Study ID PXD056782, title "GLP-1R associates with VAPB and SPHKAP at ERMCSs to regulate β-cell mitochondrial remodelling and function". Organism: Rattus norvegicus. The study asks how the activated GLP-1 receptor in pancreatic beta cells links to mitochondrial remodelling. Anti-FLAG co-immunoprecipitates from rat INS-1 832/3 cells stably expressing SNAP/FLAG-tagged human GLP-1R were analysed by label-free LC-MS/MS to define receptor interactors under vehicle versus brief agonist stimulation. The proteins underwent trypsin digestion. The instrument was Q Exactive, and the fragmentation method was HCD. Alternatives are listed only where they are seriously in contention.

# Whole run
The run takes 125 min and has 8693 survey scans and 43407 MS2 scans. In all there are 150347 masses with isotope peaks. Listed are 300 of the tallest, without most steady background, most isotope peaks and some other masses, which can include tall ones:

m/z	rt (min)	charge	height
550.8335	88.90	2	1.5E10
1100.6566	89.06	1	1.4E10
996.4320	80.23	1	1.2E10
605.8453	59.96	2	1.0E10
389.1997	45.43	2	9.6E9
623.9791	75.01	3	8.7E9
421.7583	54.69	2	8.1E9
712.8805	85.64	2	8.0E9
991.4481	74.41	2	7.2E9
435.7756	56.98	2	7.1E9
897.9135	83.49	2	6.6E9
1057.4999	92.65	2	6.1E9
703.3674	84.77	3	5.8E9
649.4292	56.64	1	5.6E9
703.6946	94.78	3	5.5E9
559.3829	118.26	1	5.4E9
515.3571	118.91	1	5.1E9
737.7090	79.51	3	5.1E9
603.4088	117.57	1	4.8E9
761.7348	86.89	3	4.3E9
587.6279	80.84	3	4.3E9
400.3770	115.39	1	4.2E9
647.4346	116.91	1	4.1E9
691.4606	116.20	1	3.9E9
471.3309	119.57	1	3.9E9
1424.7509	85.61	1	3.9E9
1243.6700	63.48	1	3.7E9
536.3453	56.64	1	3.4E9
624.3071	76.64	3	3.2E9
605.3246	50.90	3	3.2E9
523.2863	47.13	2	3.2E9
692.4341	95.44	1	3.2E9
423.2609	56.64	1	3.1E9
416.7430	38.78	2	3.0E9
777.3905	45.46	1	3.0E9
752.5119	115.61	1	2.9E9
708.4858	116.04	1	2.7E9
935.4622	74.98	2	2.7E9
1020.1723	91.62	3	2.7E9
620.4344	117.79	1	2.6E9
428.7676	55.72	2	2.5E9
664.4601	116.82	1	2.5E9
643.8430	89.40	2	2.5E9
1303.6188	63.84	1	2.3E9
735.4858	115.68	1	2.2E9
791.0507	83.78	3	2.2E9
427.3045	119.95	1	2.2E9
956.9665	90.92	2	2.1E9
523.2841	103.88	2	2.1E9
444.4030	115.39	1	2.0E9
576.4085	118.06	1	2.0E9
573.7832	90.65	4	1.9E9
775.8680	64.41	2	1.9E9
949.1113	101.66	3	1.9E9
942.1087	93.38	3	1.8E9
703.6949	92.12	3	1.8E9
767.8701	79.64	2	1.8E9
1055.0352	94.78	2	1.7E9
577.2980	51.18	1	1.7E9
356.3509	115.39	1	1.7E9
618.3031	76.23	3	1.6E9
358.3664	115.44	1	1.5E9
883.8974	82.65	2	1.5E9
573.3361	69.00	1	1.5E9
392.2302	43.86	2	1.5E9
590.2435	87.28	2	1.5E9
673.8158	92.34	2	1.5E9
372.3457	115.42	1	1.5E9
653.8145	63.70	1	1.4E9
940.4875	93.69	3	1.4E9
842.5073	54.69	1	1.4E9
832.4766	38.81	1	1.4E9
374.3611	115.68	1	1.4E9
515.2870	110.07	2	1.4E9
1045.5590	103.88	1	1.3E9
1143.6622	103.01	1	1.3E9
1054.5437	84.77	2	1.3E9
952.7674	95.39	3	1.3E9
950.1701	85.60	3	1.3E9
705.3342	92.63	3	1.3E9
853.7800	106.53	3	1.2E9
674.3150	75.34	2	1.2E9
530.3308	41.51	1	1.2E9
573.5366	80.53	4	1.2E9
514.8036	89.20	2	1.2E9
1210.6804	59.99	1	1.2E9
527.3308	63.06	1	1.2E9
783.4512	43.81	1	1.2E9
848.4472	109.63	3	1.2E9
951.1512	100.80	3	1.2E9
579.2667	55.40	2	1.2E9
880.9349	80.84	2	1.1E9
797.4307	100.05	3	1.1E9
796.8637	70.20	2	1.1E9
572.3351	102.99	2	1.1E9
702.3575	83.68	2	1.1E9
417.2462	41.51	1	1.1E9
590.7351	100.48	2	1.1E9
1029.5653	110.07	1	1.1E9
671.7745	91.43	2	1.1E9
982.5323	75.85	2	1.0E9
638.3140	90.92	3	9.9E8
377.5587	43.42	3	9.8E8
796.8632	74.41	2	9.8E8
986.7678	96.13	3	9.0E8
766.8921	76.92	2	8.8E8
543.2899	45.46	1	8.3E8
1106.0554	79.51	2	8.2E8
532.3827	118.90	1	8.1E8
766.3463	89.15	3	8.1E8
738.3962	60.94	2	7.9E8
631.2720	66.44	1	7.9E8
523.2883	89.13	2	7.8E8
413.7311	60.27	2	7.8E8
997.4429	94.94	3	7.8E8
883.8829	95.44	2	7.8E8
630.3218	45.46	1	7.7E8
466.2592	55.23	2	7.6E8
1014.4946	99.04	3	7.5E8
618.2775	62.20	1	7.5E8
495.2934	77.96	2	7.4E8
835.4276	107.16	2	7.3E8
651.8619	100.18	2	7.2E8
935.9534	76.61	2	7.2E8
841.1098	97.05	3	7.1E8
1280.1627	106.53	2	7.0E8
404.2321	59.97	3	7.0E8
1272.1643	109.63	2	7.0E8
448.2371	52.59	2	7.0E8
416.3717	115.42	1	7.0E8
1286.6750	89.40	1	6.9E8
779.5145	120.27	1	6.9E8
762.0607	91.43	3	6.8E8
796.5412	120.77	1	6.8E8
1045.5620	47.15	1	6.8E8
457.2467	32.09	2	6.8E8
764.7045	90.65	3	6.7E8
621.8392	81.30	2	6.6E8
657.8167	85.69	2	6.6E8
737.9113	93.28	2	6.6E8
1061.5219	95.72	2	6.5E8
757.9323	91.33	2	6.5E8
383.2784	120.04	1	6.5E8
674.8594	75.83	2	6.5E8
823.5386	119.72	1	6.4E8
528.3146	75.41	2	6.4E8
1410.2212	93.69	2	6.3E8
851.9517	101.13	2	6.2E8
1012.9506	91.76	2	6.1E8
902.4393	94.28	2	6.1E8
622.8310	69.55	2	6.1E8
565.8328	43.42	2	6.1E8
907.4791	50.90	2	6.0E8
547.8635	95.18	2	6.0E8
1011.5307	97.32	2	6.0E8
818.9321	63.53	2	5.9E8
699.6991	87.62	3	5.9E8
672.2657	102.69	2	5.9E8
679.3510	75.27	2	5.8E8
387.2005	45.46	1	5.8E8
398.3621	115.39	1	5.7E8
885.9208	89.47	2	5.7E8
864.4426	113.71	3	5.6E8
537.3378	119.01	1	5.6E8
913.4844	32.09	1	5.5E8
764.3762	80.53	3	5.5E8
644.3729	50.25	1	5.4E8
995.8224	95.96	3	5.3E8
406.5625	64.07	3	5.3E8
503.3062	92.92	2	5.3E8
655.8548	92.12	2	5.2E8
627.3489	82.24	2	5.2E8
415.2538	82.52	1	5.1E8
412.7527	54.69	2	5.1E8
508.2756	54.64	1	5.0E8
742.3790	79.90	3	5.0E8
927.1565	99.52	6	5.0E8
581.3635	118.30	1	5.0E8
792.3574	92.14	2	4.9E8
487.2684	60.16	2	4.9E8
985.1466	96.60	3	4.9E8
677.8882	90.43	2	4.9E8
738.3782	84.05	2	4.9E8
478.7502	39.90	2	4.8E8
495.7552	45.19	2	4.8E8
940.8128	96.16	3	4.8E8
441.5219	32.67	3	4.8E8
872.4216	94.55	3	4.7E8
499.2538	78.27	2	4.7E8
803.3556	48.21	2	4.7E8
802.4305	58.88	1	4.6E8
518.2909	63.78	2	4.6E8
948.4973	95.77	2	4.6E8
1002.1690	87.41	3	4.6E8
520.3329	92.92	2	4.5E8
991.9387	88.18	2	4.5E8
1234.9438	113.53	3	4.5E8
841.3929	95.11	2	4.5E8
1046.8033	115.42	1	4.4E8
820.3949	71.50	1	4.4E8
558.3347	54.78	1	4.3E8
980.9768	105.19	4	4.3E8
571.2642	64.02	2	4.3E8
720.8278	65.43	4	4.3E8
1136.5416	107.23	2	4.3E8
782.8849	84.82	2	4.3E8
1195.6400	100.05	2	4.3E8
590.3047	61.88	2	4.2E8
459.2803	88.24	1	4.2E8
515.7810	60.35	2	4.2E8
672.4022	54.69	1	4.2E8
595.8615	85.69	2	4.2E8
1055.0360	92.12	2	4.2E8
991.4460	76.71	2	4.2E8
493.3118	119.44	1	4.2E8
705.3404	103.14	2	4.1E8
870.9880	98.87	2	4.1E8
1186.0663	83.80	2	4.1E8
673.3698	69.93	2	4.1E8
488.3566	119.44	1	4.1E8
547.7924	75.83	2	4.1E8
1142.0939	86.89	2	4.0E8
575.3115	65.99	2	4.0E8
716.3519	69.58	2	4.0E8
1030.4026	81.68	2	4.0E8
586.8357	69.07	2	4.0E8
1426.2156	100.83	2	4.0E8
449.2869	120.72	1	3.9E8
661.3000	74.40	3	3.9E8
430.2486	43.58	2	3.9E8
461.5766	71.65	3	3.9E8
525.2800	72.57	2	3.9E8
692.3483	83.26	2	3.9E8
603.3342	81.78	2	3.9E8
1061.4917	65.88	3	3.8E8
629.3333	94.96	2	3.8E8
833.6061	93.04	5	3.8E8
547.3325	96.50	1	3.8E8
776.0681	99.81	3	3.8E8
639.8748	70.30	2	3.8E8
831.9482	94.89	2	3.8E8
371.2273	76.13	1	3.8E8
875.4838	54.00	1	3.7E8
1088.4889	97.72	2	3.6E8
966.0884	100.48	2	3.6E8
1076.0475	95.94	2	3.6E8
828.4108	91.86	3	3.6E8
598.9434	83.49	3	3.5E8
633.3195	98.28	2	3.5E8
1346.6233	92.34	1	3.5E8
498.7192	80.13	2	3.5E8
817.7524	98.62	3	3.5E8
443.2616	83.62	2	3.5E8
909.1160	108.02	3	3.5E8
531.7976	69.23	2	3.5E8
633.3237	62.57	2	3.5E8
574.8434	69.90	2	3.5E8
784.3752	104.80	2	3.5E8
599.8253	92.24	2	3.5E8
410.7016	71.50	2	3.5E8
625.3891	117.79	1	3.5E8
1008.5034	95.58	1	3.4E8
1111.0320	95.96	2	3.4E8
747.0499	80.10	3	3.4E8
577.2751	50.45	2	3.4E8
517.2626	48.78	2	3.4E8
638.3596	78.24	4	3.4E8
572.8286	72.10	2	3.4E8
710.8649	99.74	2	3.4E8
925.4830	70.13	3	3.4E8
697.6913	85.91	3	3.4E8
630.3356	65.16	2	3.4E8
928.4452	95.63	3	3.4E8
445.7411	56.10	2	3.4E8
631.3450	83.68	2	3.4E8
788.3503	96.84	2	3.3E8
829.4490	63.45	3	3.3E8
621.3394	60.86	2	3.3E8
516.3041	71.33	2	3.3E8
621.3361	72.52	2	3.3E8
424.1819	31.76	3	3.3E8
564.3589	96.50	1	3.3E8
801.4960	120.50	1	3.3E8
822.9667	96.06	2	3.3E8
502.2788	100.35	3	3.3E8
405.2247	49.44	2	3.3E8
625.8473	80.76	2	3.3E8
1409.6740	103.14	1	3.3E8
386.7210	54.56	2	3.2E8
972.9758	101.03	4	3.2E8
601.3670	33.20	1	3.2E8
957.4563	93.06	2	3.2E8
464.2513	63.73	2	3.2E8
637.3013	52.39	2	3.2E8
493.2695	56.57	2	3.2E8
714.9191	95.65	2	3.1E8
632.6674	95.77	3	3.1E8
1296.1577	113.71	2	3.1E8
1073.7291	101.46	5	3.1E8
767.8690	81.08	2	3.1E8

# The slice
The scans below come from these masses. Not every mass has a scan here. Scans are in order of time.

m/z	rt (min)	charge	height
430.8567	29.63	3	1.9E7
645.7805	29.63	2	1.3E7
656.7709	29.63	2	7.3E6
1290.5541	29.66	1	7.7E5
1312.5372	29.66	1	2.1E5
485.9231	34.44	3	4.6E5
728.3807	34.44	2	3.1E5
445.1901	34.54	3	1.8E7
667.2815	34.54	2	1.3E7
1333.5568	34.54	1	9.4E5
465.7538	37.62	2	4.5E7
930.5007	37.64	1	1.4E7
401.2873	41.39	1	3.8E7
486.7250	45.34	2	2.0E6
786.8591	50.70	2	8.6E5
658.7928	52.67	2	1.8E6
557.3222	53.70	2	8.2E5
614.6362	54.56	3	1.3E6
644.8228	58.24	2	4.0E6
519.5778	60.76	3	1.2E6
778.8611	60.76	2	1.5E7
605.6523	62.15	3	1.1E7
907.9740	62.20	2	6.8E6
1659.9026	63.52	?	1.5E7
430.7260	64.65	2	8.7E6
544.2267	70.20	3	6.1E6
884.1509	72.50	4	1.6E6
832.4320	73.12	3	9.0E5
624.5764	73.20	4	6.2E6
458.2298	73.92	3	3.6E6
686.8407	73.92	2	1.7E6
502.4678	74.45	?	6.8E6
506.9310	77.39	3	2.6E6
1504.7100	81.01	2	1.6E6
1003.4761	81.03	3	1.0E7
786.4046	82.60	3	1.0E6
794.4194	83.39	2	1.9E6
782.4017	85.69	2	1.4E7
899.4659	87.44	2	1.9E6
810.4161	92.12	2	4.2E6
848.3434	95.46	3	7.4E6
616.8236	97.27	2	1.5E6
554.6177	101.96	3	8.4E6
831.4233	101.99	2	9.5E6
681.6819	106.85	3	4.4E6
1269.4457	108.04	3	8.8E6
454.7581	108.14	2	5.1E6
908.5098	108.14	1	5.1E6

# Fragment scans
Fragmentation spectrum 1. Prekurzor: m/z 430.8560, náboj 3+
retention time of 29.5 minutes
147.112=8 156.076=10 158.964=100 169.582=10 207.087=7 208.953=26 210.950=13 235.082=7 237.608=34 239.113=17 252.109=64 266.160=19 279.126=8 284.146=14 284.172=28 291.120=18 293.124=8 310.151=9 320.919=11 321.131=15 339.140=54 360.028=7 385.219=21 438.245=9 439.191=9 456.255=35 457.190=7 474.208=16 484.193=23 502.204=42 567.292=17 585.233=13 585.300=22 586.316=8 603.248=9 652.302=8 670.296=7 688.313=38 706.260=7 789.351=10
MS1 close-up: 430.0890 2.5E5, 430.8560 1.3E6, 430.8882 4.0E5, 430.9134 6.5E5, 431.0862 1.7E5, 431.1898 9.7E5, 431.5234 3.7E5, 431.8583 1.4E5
Explained peaks: 147.112 -> y1, 235.082 -> b2-NH3, 239.113 -> internal-TH, 252.109 -> b2, 266.160 -> y2-H2O, 284.146 -> y5-H2O^2, 284.172 -> y2, 293.124 -> b5-H2O^2, 310.151 -> internal-ATH, 321.131 -> b3-H2O, 339.140 -> b3, 385.219 -> y3, 438.245 -> y4-H2O, 439.191 -> internal-EATH, 456.255 -> y4, 474.208 -> a4, 484.193 -> b4-H2O, 502.204 -> b4, 567.292 -> y5-H2O, 585.300 -> y5, 603.248 -> b5, 670.296 -> y6-H2O, 688.313 -> y6, 706.260 -> b6, 789.351 -> y7
Shortlist:
- HNSYTCEATHK (prob. 99%)

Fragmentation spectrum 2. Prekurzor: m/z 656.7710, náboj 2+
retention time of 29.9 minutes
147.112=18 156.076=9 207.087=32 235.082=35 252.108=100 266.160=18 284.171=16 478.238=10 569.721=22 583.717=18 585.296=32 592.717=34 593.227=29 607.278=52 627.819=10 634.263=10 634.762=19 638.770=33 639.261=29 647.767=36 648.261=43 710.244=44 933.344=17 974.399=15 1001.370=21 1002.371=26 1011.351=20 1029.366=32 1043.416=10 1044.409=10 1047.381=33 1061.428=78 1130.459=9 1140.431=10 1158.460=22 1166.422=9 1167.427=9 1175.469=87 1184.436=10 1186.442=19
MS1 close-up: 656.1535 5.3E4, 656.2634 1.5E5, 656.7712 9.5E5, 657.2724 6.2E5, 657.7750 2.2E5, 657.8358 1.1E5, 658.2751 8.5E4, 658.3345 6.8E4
Against scan 1, this peptide measures about 21.98 Da heavier. The peaks in common include scan 1's b2, y1 and y2. Shifted by that mass: that scan's y5 to 607.278.
Explained peaks: 147.112 -> y1, 235.082 -> b2-NH3, 252.108 -> b2, 266.160 -> y2-H2O, 284.171 -> y2, 583.717 -> b10^2, 607.278 -> y5, 647.767 -> prec-H2O^2, 648.261 -> prec-NH3^2, 974.399 -> y8, 1001.370 -> a9, 1002.371 -> a9 isotope, 1011.351 -> b9-H2O, 1029.366 -> b9, 1043.416 -> y9-H2O, 1044.409 -> y9-NH3, 1061.428 -> y9, 1166.422 -> b10, 1167.427 -> b10 isotope, 1175.469 -> y10
Shortlist:
- HNSYTCEATHK and a sodium ion in place of a proton (+21.982 Da), position not fixed by the fragments (prob. 90%)

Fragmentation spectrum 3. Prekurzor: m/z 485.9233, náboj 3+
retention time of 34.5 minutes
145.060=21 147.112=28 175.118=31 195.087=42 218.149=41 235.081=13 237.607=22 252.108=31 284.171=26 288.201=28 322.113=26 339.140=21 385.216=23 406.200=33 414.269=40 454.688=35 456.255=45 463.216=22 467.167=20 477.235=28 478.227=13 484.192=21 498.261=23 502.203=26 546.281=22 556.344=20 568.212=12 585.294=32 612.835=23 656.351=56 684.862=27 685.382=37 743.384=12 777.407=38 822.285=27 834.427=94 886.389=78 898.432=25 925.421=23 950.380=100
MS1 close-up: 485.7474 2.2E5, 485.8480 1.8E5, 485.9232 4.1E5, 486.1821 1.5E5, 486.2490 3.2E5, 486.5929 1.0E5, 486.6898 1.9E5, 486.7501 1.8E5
Explained peaks: 145.060 -> b2, 147.112 -> y1, 218.149 -> y2, 414.269 -> y4, 556.344 -> y6, 612.835 -> y12^2, 656.351 -> y13^2, 684.862 -> y14^2, 685.382 -> y7
Shortlist:
- SGSSRPQAEAAPVAK (prob. 99%)

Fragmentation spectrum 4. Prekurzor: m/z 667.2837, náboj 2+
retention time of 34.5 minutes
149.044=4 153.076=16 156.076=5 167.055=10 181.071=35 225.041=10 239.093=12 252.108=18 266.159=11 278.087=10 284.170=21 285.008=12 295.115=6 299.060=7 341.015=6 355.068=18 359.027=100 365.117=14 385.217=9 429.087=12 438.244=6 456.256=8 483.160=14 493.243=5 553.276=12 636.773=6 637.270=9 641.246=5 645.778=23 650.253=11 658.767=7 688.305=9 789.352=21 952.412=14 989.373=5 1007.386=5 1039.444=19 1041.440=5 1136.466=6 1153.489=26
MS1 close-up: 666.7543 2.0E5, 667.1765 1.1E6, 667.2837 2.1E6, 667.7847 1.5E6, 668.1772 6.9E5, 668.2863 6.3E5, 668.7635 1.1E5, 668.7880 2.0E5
Compared with scan 1, this peptide measures about 43.01 Da heavier. The peaks in common include scan 1's y2, y3, y4, y6 and y7. Moved by the same mass: scan 1's b2 to 295.115.
Explained peaks: 153.076 -> a1, 181.071 -> b1, 266.159 -> y2-H2O, 278.087 -> b2-NH3, 284.170 -> y2, 295.115 -> b2, 365.117 -> b3-NH3, 385.217 -> y3, 438.244 -> y4-H2O, 456.256 -> y4, 658.767 -> prec-NH3^2, 688.305 -> y6, 789.352 -> y7, 952.412 -> y8, 1039.444 -> y9, 1136.466 -> y10-NH3, 1153.489 -> y10
Shortlist:
- [+43.0058]-HNSYTCEATHK (prob. 90%)

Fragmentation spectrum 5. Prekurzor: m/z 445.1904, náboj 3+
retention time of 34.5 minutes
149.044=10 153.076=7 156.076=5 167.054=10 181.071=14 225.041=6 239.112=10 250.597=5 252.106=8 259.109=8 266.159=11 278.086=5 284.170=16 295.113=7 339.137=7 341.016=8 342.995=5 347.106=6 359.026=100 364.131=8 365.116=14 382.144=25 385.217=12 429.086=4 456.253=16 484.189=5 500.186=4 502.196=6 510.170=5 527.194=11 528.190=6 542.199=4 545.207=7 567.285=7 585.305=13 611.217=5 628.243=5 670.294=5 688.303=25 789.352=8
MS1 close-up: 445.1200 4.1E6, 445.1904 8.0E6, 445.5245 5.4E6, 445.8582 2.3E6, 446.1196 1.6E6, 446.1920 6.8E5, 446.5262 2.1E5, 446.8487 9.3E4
The same neutral mass as scan 4, in a different charge state and at about the same time. Recurring here: that scan's b1, b2, y2, y3, y4, y6 and y7.
Explained peaks: 153.076 -> a1, 181.071 -> b1, 239.112 -> internal-TH, 266.159 -> y2-H2O, 278.086 -> b2-NH3, 284.170 -> y2, 295.113 -> b2, 364.131 -> b3-H2O, 365.116 -> b3-NH3, 382.144 -> b3, 385.217 -> y3, 456.253 -> y4, 527.194 -> b4-H2O, 545.207 -> b4, 567.285 -> y5-H2O, 628.243 -> b5-H2O, 670.294 -> y6-H2O, 688.303 -> y6, 789.352 -> y7
Shortlist:
- [+43.0058]-HNSYTCEATHK (prob. 90%)

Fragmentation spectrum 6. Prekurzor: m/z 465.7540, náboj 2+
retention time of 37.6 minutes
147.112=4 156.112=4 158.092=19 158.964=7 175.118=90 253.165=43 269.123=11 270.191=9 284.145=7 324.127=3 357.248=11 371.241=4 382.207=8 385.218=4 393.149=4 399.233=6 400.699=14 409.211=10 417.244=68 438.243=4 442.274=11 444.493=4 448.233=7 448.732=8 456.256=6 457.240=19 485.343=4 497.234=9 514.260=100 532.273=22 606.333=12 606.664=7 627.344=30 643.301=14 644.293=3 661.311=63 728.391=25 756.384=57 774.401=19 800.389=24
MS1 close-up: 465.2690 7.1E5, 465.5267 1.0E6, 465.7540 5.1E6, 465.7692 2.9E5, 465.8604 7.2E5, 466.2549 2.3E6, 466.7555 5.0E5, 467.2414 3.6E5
Explained peaks: 158.092 -> y1-NH3, 175.118 -> y1, 253.165 -> b2-NH3, 270.191 -> b2, 371.241 -> a3, 382.207 -> b3-NH3, 399.233 -> b3, 400.699 -> y6-NH3^2, 409.211 -> y6^2, 417.244 -> y3, 457.240 -> prec-NH3^2, 497.234 -> b4-NH3, 514.260 -> b4, 532.273 -> y4, 627.344 -> b5, 643.301 -> y5-H2O, 661.311 -> y5, 728.391 -> a6, 756.384 -> b6, 800.389 -> y6-NH3
Shortlist:
- LREDLER (prob. 90%)

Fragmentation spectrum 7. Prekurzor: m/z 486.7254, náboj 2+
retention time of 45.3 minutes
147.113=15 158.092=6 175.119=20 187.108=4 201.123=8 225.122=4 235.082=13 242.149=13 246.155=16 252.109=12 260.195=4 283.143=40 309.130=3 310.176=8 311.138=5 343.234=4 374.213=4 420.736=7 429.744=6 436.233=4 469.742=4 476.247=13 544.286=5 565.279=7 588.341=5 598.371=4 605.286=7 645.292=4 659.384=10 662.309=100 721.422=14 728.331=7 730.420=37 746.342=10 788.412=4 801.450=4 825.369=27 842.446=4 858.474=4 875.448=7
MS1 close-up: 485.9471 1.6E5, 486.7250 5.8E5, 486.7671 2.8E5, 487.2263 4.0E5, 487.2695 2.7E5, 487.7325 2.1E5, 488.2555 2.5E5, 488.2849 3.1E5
Explained peaks: 158.092 -> y1-NH3, 175.119 -> y1, 246.155 -> y2, 283.143 -> a2, 311.138 -> b2, 476.247 -> y4, 605.286 -> y5, 662.309 -> y6, 825.369 -> y7
Shortlist:
- FYGETEAR (prob. 99%)

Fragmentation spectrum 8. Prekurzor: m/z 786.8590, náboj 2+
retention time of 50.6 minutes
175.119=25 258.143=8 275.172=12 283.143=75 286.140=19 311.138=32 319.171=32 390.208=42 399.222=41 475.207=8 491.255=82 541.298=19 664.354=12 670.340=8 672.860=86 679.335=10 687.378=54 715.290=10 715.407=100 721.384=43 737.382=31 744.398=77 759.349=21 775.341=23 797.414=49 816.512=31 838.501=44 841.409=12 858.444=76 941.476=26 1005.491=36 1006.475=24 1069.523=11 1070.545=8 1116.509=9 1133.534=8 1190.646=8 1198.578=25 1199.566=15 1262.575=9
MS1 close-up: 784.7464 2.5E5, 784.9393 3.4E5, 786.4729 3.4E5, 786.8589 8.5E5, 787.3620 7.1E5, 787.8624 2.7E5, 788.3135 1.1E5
Explained peaks: 175.119 -> y1, 283.143 -> a2, 311.138 -> b2, 319.171 -> y3, 390.208 -> y4, 491.255 -> y5, 687.378 -> y7, 744.398 -> y8, 841.409 -> y9-NH3, 858.444 -> y9, 941.476 -> y10-CH4SO, 1116.509 -> y11-NH3, 1133.534 -> y11, 1198.578 -> y12-CH4SO, 1262.575 -> y12
Shortlist:
- FYEQM[+15.9949]NGPVTAGSR (prob. 99%)

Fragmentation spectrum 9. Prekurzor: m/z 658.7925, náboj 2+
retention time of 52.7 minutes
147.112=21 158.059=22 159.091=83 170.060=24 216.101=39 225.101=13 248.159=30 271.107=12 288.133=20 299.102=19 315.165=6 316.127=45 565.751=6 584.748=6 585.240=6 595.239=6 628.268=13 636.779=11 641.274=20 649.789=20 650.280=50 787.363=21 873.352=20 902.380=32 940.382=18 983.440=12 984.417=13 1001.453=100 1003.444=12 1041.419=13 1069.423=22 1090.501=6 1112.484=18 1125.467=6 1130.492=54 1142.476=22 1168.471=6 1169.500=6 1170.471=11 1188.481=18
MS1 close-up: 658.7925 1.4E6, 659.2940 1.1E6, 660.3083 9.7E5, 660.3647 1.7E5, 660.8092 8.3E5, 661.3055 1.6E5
Explained peaks: 147.112 -> y1, 159.091 -> immonium W, 248.159 -> y2, 288.133 -> a2, 316.127 -> b2, 565.751 -> y9^2, 649.789 -> prec-H2O^2, 650.280 -> prec-NH3^2, 787.363 -> y6, 902.380 -> y7, 940.382 -> b7, 983.440 -> y8-H2O, 1001.453 -> y8, 1069.423 -> b8, 1112.484 -> y9-H2O, 1130.492 -> y9, 1142.476 -> a9, 1170.471 -> b9
Shortlist:
- WEVDEMKETK plus a sodium ion in place of a proton (+21.982 Da), site not determined (prob. 90%)

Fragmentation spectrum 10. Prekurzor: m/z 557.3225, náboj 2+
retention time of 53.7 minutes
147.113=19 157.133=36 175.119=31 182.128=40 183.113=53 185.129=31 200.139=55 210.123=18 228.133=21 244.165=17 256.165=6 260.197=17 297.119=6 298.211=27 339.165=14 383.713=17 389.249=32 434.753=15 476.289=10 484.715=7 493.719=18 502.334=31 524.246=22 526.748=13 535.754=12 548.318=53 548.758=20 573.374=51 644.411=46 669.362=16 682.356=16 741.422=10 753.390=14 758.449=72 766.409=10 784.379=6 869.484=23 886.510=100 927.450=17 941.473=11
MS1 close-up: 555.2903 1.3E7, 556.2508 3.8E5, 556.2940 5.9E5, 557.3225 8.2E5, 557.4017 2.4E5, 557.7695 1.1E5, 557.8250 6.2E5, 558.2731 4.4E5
Explained peaks: 157.133 -> internal-AI-CO, 175.119 -> y1, 185.129 -> internal-AI, 200.139 -> a2, 210.123 -> b2-H2O, 228.133 -> b2, 256.165 -> internal-AAI, 339.165 -> b3-NH3, 389.249 -> y3, 434.753 -> y8-H2O^2, 502.334 -> y4, 524.246 -> b5-NH3, 548.318 -> prec-H2O^2, 573.374 -> y5, 644.411 -> y6, 741.422 -> y7-NH3, 758.449 -> y7, 869.484 -> y8-NH3, 886.510 -> y8
Shortlist:
- QVQNAAITLR (prob. 99%)

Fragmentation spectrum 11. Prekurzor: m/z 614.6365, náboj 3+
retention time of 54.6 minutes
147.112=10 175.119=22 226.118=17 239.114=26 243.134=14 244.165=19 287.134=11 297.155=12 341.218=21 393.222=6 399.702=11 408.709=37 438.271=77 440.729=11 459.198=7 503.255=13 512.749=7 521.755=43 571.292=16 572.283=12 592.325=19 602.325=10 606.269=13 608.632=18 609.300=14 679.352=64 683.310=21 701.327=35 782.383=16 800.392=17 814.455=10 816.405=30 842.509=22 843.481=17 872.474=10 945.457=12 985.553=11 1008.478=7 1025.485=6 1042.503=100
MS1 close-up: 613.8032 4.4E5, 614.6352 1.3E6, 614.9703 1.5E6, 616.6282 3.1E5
Explained peaks: 175.119 -> y1, 239.114 -> b2, 243.134 -> internal-LE, 287.134 -> internal-SQA, 393.222 -> y3, 399.702 -> y7-H2O^2, 408.709 -> y7^2, 459.198 -> b4, 512.749 -> y9-H2O^2, 521.755 -> y9^2, 571.292 -> y10^2, 572.283 -> b5, 592.325 -> y5, 608.632 -> prec-H2O^3, 679.352 -> y6, 683.310 -> b6-H2O, 701.327 -> b6, 782.383 -> b7-H2O, 800.392 -> b7, 816.405 -> y7, 945.457 -> y8, 1008.478 -> b9-H2O, 1025.485 -> y9-NH3, 1042.503 -> y9
Shortlist:
- HTGYLEVPEHSQAAFR (prob. 99%)

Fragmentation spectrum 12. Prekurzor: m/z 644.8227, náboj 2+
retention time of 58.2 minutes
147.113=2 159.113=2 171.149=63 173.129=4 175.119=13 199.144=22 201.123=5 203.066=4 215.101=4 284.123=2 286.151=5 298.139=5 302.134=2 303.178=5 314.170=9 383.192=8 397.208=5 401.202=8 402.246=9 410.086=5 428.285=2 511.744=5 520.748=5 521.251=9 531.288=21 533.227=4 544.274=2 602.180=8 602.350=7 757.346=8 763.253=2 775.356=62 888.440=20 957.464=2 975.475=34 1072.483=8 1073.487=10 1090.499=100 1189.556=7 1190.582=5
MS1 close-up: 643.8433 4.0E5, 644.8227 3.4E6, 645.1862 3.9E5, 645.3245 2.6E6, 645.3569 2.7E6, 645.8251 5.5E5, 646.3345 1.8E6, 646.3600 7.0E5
Explained peaks: 171.149 -> a2, 173.129 -> internal-SI-CO, 175.119 -> y1, 199.144 -> b2, 201.123 -> internal-SI, 203.066 -> internal-DS, 215.101 -> internal-VD, 284.123 -> internal-VDS-H2O, 286.151 -> y2-NH3, 302.134 -> internal-VDS, 303.178 -> y2, 314.170 -> b3, 383.192 -> b4-H2O, 401.202 -> b4, 402.246 -> y3, 531.288 -> y4, 757.346 -> y6-H2O, 775.356 -> y6, 888.440 -> y7, 957.464 -> y8-H2O, 975.475 -> y8, 1072.483 -> y9-H2O, 1073.487 -> y9-H2O isotope, 1090.499 -> y9
Shortlist:
- VVDSIEDEVQR (prob. 99%)

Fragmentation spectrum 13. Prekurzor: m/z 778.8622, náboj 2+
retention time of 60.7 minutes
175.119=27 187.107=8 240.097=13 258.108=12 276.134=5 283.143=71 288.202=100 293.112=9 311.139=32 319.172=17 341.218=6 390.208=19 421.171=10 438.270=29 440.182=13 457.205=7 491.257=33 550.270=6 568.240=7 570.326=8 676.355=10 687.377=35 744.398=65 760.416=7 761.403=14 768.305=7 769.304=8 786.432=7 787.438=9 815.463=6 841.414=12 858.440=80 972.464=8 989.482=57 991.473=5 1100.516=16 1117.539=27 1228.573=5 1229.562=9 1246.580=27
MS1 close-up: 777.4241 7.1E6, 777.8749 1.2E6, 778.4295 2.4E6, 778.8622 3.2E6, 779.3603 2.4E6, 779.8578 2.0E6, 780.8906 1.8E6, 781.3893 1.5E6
Against scan 8, this peptide measures about 15.99 Da lighter. Shared peaks include scan 8's b2, y1, y3, y4, y5, y7, y8 and y9. Moved by the same mass: that scan's y11 to 1117.539, y12 to 1246.580.
Explained peaks: 175.119 -> y1, 240.097 -> internal-EQ-H2O, 258.108 -> internal-EQ, 283.143 -> a2, 293.112 -> internal-YE, 311.139 -> b2, 319.172 -> y3, 390.208 -> y4, 421.171 -> internal-YEQ, 440.182 -> b3, 491.257 -> y5, 550.270 -> y11-H2O^2, 568.240 -> b4, 687.377 -> y7, 744.398 -> y8, 841.414 -> y9-NH3, 858.440 -> y9, 989.482 -> y10, 1100.516 -> y11-NH3, 1117.539 -> y11, 1228.573 -> y12-H2O, 1229.562 -> y12-NH3, 1246.580 -> y12
Shortlist:
- FYEQMNGPVTAGSR (prob. 99%)

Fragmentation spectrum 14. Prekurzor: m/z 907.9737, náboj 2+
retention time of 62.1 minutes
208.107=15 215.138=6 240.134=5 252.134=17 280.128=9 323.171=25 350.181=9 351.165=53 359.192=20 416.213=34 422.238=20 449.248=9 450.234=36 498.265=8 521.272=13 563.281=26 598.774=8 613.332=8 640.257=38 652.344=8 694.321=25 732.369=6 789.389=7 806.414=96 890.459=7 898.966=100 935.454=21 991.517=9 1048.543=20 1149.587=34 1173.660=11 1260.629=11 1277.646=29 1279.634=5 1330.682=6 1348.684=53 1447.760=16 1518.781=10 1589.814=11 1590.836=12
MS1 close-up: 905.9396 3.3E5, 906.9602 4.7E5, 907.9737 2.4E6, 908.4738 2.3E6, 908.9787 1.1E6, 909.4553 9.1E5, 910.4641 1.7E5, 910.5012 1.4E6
Explained peaks: 208.107 -> b2-H2O, 215.138 -> internal-TL, 240.134 -> internal-PAA, 252.134 -> internal-PGP, 280.128 -> b3-NH3, 350.181 -> b4-H2O, 351.165 -> b4-NH3, 449.248 -> b5-H2O, 450.234 -> b5-NH3, 498.265 -> y4, 521.272 -> b6-NH3, 652.344 -> y6, 789.389 -> y8-NH3, 806.414 -> y8, 898.966 -> prec-H2O^2, 935.454 -> y9, 991.517 -> b10-H2O, 1048.543 -> y10, 1149.587 -> y11, 1260.629 -> y12-NH3, 1277.646 -> y12, 1330.682 -> y13-H2O, 1348.684 -> y13, 1447.760 -> y14, 1518.781 -> y15, 1589.814 -> y16
Shortlist:
- QPAAVAQTLEPGPGPPER (prob. 99%)

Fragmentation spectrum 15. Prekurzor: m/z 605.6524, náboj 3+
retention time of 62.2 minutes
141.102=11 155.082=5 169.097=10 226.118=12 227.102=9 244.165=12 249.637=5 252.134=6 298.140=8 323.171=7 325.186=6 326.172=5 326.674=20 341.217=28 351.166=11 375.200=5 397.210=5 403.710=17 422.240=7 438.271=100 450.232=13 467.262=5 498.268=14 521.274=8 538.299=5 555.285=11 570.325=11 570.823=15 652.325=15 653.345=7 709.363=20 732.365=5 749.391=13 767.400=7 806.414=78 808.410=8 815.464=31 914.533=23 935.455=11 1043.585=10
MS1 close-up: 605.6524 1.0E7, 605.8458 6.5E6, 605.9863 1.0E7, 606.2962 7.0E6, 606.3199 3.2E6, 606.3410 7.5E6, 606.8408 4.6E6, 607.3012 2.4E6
The same neutral mass as scan 14, at another charge and at about the same time. Recurring here: that scan's y4, y8 and y9.
Explained peaks: 155.082 -> internal-PG, 226.118 -> b2, 227.102 -> internal-EP, 249.637 -> y4^2, 252.134 -> internal-PGP, 326.674 -> y6^2, 351.166 -> b4-NH3, 397.210 -> internal-LEPG, 403.710 -> y8^2, 450.232 -> b5-NH3, 467.262 -> b5, 498.268 -> y4, 521.274 -> b6-NH3, 538.299 -> b6, 555.285 -> y5, 709.363 -> y7, 749.391 -> b8-H2O, 767.400 -> b8, 806.414 -> y8, 935.455 -> y9
Shortlist:
- QPAAVAQTLEPGPGPPER (prob. 99%)
Likely also present: APQVYTIPPPK [z=2] - 169.097 -> b2, 244.165 -> y2, 341.217 -> y3, 438.271 -> y4, 815.464 -> y7, 914.533 -> y8

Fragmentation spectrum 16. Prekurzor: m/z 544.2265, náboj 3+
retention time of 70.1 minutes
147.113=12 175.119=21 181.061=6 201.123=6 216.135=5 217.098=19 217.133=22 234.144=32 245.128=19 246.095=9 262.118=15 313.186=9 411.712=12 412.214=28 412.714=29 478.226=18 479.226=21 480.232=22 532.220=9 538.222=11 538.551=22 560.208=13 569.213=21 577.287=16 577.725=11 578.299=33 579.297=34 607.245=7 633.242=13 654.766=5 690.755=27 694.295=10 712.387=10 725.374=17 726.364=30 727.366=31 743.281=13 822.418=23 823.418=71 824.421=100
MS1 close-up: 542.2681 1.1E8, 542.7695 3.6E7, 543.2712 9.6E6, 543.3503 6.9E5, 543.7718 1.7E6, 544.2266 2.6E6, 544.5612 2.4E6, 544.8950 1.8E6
Explained peaks: nothing assigned
Shortlist: no peptide assigned

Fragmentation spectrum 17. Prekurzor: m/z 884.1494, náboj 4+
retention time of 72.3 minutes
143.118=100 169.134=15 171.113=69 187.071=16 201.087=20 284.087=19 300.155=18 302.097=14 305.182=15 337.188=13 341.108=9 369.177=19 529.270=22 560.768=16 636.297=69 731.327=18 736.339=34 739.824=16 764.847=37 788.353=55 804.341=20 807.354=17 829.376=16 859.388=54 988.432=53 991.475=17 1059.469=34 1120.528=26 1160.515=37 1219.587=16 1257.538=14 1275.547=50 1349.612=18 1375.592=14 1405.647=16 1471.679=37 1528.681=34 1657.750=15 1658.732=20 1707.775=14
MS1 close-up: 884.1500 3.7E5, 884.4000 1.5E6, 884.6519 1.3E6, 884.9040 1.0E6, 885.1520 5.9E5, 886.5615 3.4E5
Explained peaks: 143.118 -> a2, 171.113 -> b2, 187.071 -> internal-EG, 201.087 -> internal-AE, 284.087 -> internal-EGD-H2O, 300.155 -> b3, 302.097 -> internal-EGD, 305.182 -> y3, 369.177 -> internal-EPAA, 529.270 -> y5, 731.327 -> y7, 736.339 -> y15^2, 764.847 -> y16^2, 788.353 -> y8, 829.376 -> y17^2, 859.388 -> y9, 988.432 -> y10, 1059.469 -> y11, 1160.515 -> y12, 1257.538 -> y13-H2O, 1275.547 -> y13, 1471.679 -> y15, 1528.681 -> y16, 1657.750 -> y17
Shortlist:
- AVEGDGEPAAEHSDVLAEVEGPVDTAEAGSDSHTGK (prob. 90%)

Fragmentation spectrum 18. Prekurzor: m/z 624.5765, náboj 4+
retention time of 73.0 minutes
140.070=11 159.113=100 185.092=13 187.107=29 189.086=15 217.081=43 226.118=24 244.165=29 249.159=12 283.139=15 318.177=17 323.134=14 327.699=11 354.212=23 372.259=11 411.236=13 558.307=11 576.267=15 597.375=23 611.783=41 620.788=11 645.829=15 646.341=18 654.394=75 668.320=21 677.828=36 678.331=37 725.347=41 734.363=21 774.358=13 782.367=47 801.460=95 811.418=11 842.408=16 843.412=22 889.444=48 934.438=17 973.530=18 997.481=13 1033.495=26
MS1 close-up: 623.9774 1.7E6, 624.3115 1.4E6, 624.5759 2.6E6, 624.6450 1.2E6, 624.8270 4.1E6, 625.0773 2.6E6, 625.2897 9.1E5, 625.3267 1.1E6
Explained peaks: 226.118 -> internal-PQ, 244.165 -> y2, 283.139 -> internal-GPQ, 327.699 -> y6^2, 354.212 -> internal-PQK, 372.259 -> y3, 411.236 -> internal-GPQK, 576.267 -> b10-H2O^2, 597.375 -> y5, 611.783 -> b11-H2O^2, 620.788 -> b11^2, 654.394 -> y6, 668.320 -> b12-H2O^2, 725.347 -> b13-H2O^2, 782.367 -> b14-H2O^2, 801.460 -> y7, 934.438 -> b8-NH3
Shortlist:
- QTQQRPPDMSALNNLFGPQKPK (prob. 90%)

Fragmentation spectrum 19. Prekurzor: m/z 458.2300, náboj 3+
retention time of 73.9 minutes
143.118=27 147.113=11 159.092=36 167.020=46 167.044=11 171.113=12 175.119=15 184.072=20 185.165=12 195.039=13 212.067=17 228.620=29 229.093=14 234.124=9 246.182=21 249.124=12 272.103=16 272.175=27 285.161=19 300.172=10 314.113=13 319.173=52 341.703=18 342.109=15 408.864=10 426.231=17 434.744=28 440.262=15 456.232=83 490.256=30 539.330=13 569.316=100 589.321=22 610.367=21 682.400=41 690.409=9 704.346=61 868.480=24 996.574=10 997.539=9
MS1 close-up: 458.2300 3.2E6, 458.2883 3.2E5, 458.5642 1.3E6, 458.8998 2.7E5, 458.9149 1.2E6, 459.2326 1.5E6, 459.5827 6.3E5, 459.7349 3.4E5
Explained peaks: 159.092 -> immonium W, 175.119 -> y1, 212.067 -> b2-NH3, 228.620 -> y4^2, 229.093 -> b2, 272.175 -> internal-WI-CO, 285.161 -> y5^2, 300.172 -> internal-WI, 319.173 -> y3, 341.703 -> y6^2, 426.231 -> y7-NH3^2, 434.744 -> y7^2, 456.232 -> y4, 490.256 -> y8-H2O^2, 569.316 -> y5, 682.400 -> y6, 868.480 -> y7
Shortlist:
- NNFEWILHGSR (prob. 99%)

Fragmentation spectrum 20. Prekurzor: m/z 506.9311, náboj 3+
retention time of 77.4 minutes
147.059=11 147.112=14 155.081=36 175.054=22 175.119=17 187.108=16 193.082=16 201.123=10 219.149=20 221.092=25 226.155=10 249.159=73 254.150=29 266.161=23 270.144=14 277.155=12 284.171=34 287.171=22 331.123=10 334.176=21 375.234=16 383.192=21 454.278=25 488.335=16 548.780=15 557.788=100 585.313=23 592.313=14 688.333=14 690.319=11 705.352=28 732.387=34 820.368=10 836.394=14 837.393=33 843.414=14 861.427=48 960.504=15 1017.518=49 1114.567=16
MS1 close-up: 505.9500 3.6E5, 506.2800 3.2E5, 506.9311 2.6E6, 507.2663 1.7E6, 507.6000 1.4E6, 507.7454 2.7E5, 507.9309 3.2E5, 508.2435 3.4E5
Explained peaks: 147.112 -> y1, 155.081 -> internal-PG, 221.092 -> internal-YG, 249.159 -> a2, 254.150 -> internal-PGV, 266.161 -> y2-H2O, 277.155 -> b2, 284.171 -> y2, 334.176 -> b3, 383.192 -> internal-PGVE, 454.278 -> y4, 548.780 -> y10-H2O^2, 557.788 -> y10^2, 585.313 -> y5, 732.387 -> y6, 843.414 -> y7-H2O, 861.427 -> y7, 960.504 -> y8, 1017.518 -> y9, 1114.567 -> y10
Shortlist:
- LYGAPGVEFMGLHK (prob. 99%)

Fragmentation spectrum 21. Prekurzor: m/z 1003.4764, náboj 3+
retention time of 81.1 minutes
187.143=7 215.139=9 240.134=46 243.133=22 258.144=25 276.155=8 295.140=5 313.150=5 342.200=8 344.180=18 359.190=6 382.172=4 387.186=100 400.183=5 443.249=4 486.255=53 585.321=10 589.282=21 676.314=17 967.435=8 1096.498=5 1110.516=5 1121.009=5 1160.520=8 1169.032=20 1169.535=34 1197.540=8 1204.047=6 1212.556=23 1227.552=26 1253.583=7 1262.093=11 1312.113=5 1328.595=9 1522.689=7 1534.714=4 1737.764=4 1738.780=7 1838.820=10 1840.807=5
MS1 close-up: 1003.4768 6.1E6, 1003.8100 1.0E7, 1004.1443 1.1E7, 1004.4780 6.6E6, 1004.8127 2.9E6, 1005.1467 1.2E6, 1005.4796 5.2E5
Explained peaks: 215.139 -> internal-LE-CO, 240.134 -> b2-H2O, 243.133 -> internal-LE, 258.144 -> b2, 276.155 -> y2, 295.140 -> internal-PSQ-H2O, 313.150 -> internal-PSQ, 342.200 -> internal-LEV, 359.190 -> a3, 387.186 -> b3, 400.183 -> internal-SPSQ, 486.255 -> b4, 585.321 -> b5, 589.282 -> y5, 676.314 -> y6, 967.435 -> y8, 1160.520 -> y22-NH3^2, 1169.032 -> y22^2, 1169.535 -> y22^2 isotope, 1212.556 -> y23^2, 1227.552 -> y10, 1262.093 -> y24^2, 1328.595 -> y11, 1522.689 -> y13, 1737.764 -> y16, 1738.780 -> y16 isotope, 1838.820 -> y17
Shortlist:
- [+43.0058]-TLEVVSPSQSVTGSAGHTPYYQSPTDEK (prob. 90%)

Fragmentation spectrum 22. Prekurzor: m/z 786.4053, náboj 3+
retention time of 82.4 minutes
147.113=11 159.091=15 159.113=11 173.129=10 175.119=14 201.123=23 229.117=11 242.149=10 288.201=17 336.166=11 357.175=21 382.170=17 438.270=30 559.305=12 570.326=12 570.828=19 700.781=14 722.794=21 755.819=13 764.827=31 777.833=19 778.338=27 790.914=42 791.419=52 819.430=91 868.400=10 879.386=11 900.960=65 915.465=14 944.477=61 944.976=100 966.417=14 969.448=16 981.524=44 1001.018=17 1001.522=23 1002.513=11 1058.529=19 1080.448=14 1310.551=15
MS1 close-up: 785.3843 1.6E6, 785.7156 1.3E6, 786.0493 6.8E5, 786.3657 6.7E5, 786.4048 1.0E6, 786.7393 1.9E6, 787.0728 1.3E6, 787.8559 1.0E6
Explained peaks: 159.091 -> immonium W, 175.119 -> y1, 242.149 -> b3, 357.175 -> b4, 790.914 -> y14^2, 791.419 -> y14^2 isotope, 819.430 -> y15^2, 900.960 -> y16^2, 944.477 -> y17^2, 944.976 -> y17^2 isotope, 1001.018 -> y18^2, 1001.522 -> y18^2 isotope, 1058.529 -> y19^2
Shortlist:
- GALDLSYGPGPSLRPQNVSSWR (prob. 90%)

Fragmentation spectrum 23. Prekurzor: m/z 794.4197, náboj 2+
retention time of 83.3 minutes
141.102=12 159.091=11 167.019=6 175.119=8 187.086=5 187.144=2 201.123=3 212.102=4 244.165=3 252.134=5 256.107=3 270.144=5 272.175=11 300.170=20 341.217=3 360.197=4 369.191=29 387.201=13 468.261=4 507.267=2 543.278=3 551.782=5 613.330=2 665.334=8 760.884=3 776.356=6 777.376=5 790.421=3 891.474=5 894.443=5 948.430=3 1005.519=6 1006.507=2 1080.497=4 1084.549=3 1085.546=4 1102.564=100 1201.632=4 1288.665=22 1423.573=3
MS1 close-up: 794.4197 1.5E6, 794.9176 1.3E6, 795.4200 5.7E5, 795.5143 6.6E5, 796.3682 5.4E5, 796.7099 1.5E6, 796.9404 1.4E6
Explained peaks: 159.091 -> immonium W, 175.119 -> y1, 212.102 -> internal-PN, 272.175 -> a2, 300.170 -> b2, 369.191 -> b3-H2O, 387.201 -> b3, 468.261 -> b4-H2O, 543.278 -> y10-NH3^2, 551.782 -> y10^2, 790.421 -> y7, 891.474 -> y8, 1005.519 -> y9, 1084.549 -> y10-H2O, 1085.546 -> y10-NH3, 1102.564 -> y10, 1201.632 -> y11, 1288.665 -> y12
Shortlist:
- IWSVPNTSCVQVVR (prob. 99%)

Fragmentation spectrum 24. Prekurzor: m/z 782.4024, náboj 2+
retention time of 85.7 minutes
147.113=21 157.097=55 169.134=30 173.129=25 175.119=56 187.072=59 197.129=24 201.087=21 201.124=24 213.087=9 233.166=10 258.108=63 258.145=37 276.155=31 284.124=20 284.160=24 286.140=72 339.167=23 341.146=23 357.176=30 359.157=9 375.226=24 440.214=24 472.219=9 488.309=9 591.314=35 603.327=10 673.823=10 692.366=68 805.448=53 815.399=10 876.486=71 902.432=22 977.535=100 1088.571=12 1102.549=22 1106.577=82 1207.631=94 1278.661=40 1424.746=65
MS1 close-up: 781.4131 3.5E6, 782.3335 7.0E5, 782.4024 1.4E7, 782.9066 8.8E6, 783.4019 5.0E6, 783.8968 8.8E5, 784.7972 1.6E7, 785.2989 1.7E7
Explained peaks: 147.113 -> y1, 157.097 -> b2, 187.072 -> internal-GE, 201.087 -> internal-EA, 258.108 -> internal-GEA, 258.145 -> a3, 276.155 -> y2, 286.140 -> b3, 339.167 -> b4-H2O, 357.176 -> b4, 359.157 -> internal-GEAT, 375.226 -> y3, 440.214 -> b5-H2O, 488.309 -> y4, 591.314 -> y5, 692.366 -> y6, 805.448 -> y7, 876.486 -> y8, 977.535 -> y9, 1088.571 -> y10-H2O, 1106.577 -> y10, 1207.631 -> y11, 1278.661 -> y12
Shortlist:
- VGEATETALTCLVEK (prob. 99%)

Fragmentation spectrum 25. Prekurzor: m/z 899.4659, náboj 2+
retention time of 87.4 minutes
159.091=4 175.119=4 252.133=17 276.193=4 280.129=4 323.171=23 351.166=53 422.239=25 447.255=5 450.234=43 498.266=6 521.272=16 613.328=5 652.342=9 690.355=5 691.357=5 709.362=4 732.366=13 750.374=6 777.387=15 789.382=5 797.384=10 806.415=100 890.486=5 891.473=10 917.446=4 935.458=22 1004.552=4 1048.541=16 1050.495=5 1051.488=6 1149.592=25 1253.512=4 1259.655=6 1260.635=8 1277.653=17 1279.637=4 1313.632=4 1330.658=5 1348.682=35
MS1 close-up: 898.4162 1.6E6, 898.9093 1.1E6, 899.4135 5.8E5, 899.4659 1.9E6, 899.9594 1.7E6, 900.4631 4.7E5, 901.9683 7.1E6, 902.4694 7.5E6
Compared with scan 14, this peptide measures about 17.02 Da lighter. Recurring here: scan 14's y4, y6, y8, y9, y10, y11, y12 and y13.
Explained peaks: 175.119 -> y1, 252.133 -> a3, 280.129 -> b3, 323.171 -> a4, 351.166 -> b4, 422.239 -> a5, 450.234 -> b5, 498.266 -> y4, 521.272 -> b6, 652.342 -> y6, 691.357 -> y7-H2O, 709.362 -> y7, 732.366 -> b8-H2O, 750.374 -> b8, 789.382 -> y8-NH3, 806.415 -> y8, 917.446 -> y9-H2O, 935.458 -> y9, 1048.541 -> y10, 1149.592 -> y11, 1277.653 -> y12, 1348.682 -> y13
Shortlist:
- [-17.0265]-QPAAVAQTLEPGPGPPER (prob. 90%)

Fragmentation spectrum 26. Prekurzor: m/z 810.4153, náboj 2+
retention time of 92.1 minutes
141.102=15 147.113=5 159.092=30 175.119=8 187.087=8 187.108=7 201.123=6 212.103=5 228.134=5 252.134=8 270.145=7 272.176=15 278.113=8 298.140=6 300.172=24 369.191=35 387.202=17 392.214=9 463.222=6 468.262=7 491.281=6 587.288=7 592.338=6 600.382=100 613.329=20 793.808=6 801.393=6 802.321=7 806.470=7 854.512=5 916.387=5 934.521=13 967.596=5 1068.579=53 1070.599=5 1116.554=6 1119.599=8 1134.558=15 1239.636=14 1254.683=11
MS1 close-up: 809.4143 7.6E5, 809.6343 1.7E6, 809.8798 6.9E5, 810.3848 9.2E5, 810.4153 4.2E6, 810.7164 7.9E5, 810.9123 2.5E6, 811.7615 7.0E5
Explained peaks: 159.092 -> immonium W, 175.119 -> y1, 187.108 -> internal-SV, 212.103 -> internal-PN, 228.134 -> internal-VQ, 272.176 -> a2, 300.172 -> b2, 369.191 -> b3-H2O, 387.202 -> b3, 468.262 -> b4-H2O, 600.382 -> y5, 1116.554 -> y10-H2O, 1134.558 -> y10
Shortlist:
- IWSVPNTSC[+31.9898]VQVVR (prob. 35%)

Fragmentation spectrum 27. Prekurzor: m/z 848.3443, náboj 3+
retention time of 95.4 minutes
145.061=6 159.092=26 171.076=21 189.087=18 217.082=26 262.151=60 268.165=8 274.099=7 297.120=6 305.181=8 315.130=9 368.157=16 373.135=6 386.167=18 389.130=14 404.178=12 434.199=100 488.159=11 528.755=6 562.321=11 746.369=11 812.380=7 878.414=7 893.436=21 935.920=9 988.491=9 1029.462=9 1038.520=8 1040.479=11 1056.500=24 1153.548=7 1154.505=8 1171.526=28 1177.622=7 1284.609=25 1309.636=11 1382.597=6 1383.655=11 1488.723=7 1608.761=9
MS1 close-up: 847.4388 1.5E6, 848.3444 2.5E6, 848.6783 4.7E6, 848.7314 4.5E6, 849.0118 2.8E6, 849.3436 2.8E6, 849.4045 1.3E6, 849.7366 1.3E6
Explained peaks: 159.092 -> immonium W, 189.087 -> a2, 217.082 -> b2, 274.099 -> b3, 305.181 -> y3, 373.135 -> internal-DQE, 389.130 -> b4, 488.159 -> internal-DDQE, 528.755 -> y9-H3PO4^2, 562.321 -> y5, 746.369 -> y7-H3PO4, 878.414 -> y15-H3PO4^2, 893.436 -> y8-H3PO4, 935.920 -> y16-H3PO4^2, 1056.500 -> y9-H3PO4, 1171.526 -> y10-H3PO4, 1284.609 -> y11-H3PO4, 1382.597 -> y11
Shortlist:
- TDGDWDDQEVLDYFS[+79.9663]DKESAK (prob. 95%)

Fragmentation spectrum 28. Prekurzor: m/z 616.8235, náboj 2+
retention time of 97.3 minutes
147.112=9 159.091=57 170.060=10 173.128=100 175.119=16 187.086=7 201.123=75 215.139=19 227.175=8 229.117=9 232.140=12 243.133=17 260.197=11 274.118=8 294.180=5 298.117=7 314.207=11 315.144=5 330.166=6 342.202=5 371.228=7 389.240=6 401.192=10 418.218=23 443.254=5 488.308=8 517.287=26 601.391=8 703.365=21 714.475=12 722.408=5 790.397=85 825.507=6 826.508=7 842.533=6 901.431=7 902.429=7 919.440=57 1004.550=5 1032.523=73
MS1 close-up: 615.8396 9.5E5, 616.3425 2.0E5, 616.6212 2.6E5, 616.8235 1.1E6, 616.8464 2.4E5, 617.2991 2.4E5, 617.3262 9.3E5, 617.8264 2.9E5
Explained peaks: 159.091 -> immonium W, 173.128 -> a2, 175.119 -> y1, 201.123 -> b2, 215.139 -> internal-LE-CO, 227.175 -> internal-IL, 232.140 -> y2, 243.133 -> internal-LE, 274.118 -> internal-SW, 314.207 -> b3, 330.166 -> internal-LES, 401.192 -> y3-NH3, 418.218 -> y3, 443.254 -> b4, 517.287 -> y4, 703.365 -> y5, 790.397 -> y6, 901.431 -> y7-H2O, 902.429 -> y7-H2O isotope, 919.440 -> y7, 1032.523 -> y8
Shortlist:
- SILESWVWGR (prob. 99%)
Likely also present: SDWQLIVELK [z=2] - 147.112 -> y1, 260.197 -> y2, 389.240 -> y3, 488.308 -> y4, 601.391 -> y5, 714.475 -> y6, 842.533 -> y7

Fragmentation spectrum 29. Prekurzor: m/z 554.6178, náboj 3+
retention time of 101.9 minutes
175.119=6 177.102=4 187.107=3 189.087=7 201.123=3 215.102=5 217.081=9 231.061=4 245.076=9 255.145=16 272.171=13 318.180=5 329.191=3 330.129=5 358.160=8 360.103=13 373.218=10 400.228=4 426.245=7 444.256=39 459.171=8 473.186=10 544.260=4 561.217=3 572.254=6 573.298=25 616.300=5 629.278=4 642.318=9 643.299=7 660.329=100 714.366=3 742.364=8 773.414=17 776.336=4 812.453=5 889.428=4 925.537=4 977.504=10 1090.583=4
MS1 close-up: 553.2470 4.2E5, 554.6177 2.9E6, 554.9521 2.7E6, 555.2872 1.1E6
Explained peaks: 175.119 -> y1, 187.107 -> a2, 189.087 -> internal-SE-CO, 201.123 -> internal-IS, 215.102 -> b2, 217.081 -> internal-SE, 231.061 -> internal-DD, 245.076 -> internal-DE, 255.145 -> y2-NH3, 272.171 -> y2, 318.180 -> internal-LGF, 330.129 -> b3, 358.160 -> internal-DEI, 360.103 -> internal-DDE, 373.218 -> y3, 426.245 -> y4-H2O, 444.256 -> y4, 459.171 -> b4, 473.186 -> internal-DDEI, 544.260 -> a5, 572.254 -> b5, 573.298 -> y5, 642.318 -> y6-H2O, 643.299 -> y6-NH3, 660.329 -> y6, 714.366 -> a7, 742.364 -> b7, 773.414 -> y7, 889.428 -> b8, 977.504 -> y9, 1090.583 -> y10
Shortlist:
- VDDEILGFISEATPR (prob. 99%)

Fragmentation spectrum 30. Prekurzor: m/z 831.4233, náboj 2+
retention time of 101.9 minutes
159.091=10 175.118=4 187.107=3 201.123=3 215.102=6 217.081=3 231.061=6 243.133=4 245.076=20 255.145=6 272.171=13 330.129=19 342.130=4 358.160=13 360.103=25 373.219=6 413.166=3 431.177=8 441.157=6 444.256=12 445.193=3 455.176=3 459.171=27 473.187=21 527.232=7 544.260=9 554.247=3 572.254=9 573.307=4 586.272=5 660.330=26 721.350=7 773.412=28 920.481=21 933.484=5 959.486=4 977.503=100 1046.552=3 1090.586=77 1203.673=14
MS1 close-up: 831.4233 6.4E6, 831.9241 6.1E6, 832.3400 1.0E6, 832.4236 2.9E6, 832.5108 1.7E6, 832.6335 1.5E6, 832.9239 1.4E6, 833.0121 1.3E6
The same neutral mass as scan 29, in a different charge state and at about the same time. The peaks in common include that scan's y1, y2, y3, y4, y6, y7, y9 and y10.
Explained peaks: 175.118 -> y1, 187.107 -> a2, 201.123 -> internal-IS, 215.102 -> b2, 217.081 -> internal-SE, 231.061 -> internal-DD, 243.133 -> internal-EI, 245.076 -> internal-DE, 255.145 -> y2-NH3, 272.171 -> y2, 330.129 -> b3, 358.160 -> internal-DEI, 360.103 -> internal-DDE, 373.219 -> y3, 431.177 -> a4, 441.157 -> b4-H2O, 444.256 -> y4, 459.171 -> b4, 473.187 -> internal-DDEI, 544.260 -> a5, 554.247 -> b5-H2O, 572.254 -> b5, 660.330 -> y6, 773.412 -> y7, 920.481 -> y8, 959.486 -> y9-H2O, 977.503 -> y9, 1090.586 -> y10, 1203.673 -> y11
Shortlist:
- VDDEILGFISEATPR (prob. 99%)

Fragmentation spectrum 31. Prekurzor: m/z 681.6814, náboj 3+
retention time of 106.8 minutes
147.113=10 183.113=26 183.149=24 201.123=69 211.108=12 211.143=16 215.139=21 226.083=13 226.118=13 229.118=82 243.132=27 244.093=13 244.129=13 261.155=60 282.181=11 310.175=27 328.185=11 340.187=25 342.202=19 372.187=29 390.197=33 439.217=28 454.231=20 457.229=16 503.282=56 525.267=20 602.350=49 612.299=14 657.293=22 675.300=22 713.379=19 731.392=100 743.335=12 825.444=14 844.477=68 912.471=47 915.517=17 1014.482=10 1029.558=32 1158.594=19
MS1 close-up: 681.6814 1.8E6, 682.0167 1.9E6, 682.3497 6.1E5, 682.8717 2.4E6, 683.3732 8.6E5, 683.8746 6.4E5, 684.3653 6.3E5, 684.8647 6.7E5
Explained peaks: 147.113 -> y1, 183.149 -> internal-PL-CO, 201.123 -> a2, 211.108 -> b2-H2O, 211.143 -> internal-PL, 215.139 -> internal-LE-CO, 226.083 -> internal-EN-H2O, 229.118 -> b2, 243.132 -> internal-LE, 244.093 -> internal-EN, 244.129 -> y2-NH3, 261.155 -> y2, 310.175 -> b3-H2O, 328.185 -> b3, 340.187 -> internal-PLE, 342.202 -> internal-IEV, 372.187 -> y3-H2O, 390.197 -> y3, 439.217 -> b4-H2O, 454.231 -> internal-PLEN, 457.229 -> b4, 503.282 -> y4, 525.267 -> internal-PLENA, 602.350 -> y5, 657.293 -> b6-H2O, 675.300 -> b6, 713.379 -> y6-H2O, 731.392 -> y6, 844.477 -> y7, 915.517 -> y8, 1014.482 -> b9, 1029.558 -> y9, 1158.594 -> y10
Shortlist:
- EVVEMSPLENAIEVLENK (prob. 99%)

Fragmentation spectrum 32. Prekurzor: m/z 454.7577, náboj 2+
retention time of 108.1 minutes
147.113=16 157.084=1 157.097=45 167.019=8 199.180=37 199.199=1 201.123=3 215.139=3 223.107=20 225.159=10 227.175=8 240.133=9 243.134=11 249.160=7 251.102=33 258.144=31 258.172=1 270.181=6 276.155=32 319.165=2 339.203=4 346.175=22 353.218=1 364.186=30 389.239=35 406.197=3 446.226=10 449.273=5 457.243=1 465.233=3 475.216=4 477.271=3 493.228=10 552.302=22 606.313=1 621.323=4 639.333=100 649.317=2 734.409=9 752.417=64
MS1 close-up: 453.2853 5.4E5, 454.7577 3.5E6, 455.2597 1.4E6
Explained peaks: 147.113 -> y1, 157.097 -> b1, 201.123 -> internal-LS, 215.139 -> internal-LE-CO, 223.107 -> internal-SY-CO, 243.134 -> internal-LE, 251.102 -> internal-SY, 258.144 -> y2-H2O, 270.181 -> b2, 276.155 -> y2, 339.203 -> b3-H2O, 346.175 -> internal-LSY-H2O, 364.186 -> internal-LSY, 389.239 -> y3, 406.197 -> internal-YLE, 477.271 -> internal-LSYL, 493.228 -> internal-SYLE, 552.302 -> y4, 621.323 -> y5-H2O, 639.333 -> y5, 734.409 -> y6-H2O, 752.417 -> y6
Shortlist:
- [+43.0058]-LLSYLEK (prob. 90%)

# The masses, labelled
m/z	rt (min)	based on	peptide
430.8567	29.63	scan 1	HNSYTCEATHK
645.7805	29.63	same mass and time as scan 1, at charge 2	HNSYTCEATHK
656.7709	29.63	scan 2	HNSYTCEATHK plus a sodium ion in place of a proton (+21.982 Da), site not determined
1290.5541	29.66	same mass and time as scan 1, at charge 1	HNSYTCEATHK
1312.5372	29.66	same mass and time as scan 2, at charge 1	HNSYTCEATHK + a sodium ion in place of a proton (+21.982 Da) (site open)
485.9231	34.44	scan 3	SGSSRPQAEAAPVAK
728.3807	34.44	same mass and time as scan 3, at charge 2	SGSSRPQAEAAPVAK
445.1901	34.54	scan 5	[+43.0058]-HNSYTCEATHK
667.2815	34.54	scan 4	[+43.0058]-HNSYTCEATHK
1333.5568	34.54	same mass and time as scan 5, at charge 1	[+43.0058]-HNSYTCEATHK
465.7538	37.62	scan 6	LREDLER
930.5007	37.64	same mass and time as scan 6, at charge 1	LREDLER
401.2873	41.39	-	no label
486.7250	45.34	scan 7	FYGETEAR
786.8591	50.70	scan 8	FYEQM[+15.9949]NGPVTAGSR
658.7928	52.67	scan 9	WEVDEMKETK and a sodium ion in place of a proton (+21.982 Da), position not fixed by the fragments
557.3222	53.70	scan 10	QVQNAAITLR
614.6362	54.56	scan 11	HTGYLEVPEHSQAAFR
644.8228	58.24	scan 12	VVDSIEDEVQR
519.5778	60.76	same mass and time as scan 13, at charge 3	FYEQMNGPVTAGSR
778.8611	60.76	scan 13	FYEQMNGPVTAGSR
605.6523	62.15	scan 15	QPAAVAQTLEPGPGPPER
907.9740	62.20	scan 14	QPAAVAQTLEPGPGPPER
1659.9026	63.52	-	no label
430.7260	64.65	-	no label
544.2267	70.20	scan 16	no label
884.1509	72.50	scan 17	AVEGDGEPAAEHSDVLAEVEGPVDTAEAGSDSHTGK
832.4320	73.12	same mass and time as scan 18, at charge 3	QTQQRPPDMSALNNLFGPQKPK
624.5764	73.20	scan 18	QTQQRPPDMSALNNLFGPQKPK
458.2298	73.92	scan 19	NNFEWILHGSR
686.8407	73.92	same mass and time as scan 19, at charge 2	NNFEWILHGSR
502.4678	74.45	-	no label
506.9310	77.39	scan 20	LYGAPGVEFMGLHK
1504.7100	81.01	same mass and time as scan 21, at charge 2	[+43.0058]-TLEVVSPSQSVTGSAGHTPYYQSPTDEK
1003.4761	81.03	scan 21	[+43.0058]-TLEVVSPSQSVTGSAGHTPYYQSPTDEK
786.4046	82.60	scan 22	GALDLSYGPGPSLRPQNVSSWR
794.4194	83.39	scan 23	IWSVPNTSCVQVVR
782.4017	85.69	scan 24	VGEATETALTCLVEK
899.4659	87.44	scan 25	[-17.0265]-QPAAVAQTLEPGPGPPER
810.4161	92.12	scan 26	IWSVPNTSC[+31.9898]VQVVR (only a guess)
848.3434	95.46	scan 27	TDGDWDDQEVLDYFS[+79.9663]DKESAK
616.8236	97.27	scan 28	SILESWVWGR
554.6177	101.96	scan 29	VDDEILGFISEATPR
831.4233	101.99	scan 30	VDDEILGFISEATPR
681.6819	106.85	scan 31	EVVEMSPLENAIEVLENK
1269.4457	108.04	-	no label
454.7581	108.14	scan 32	[+43.0058]-LLSYLEK
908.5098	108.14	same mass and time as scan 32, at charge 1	[+43.0058]-LLSYLEK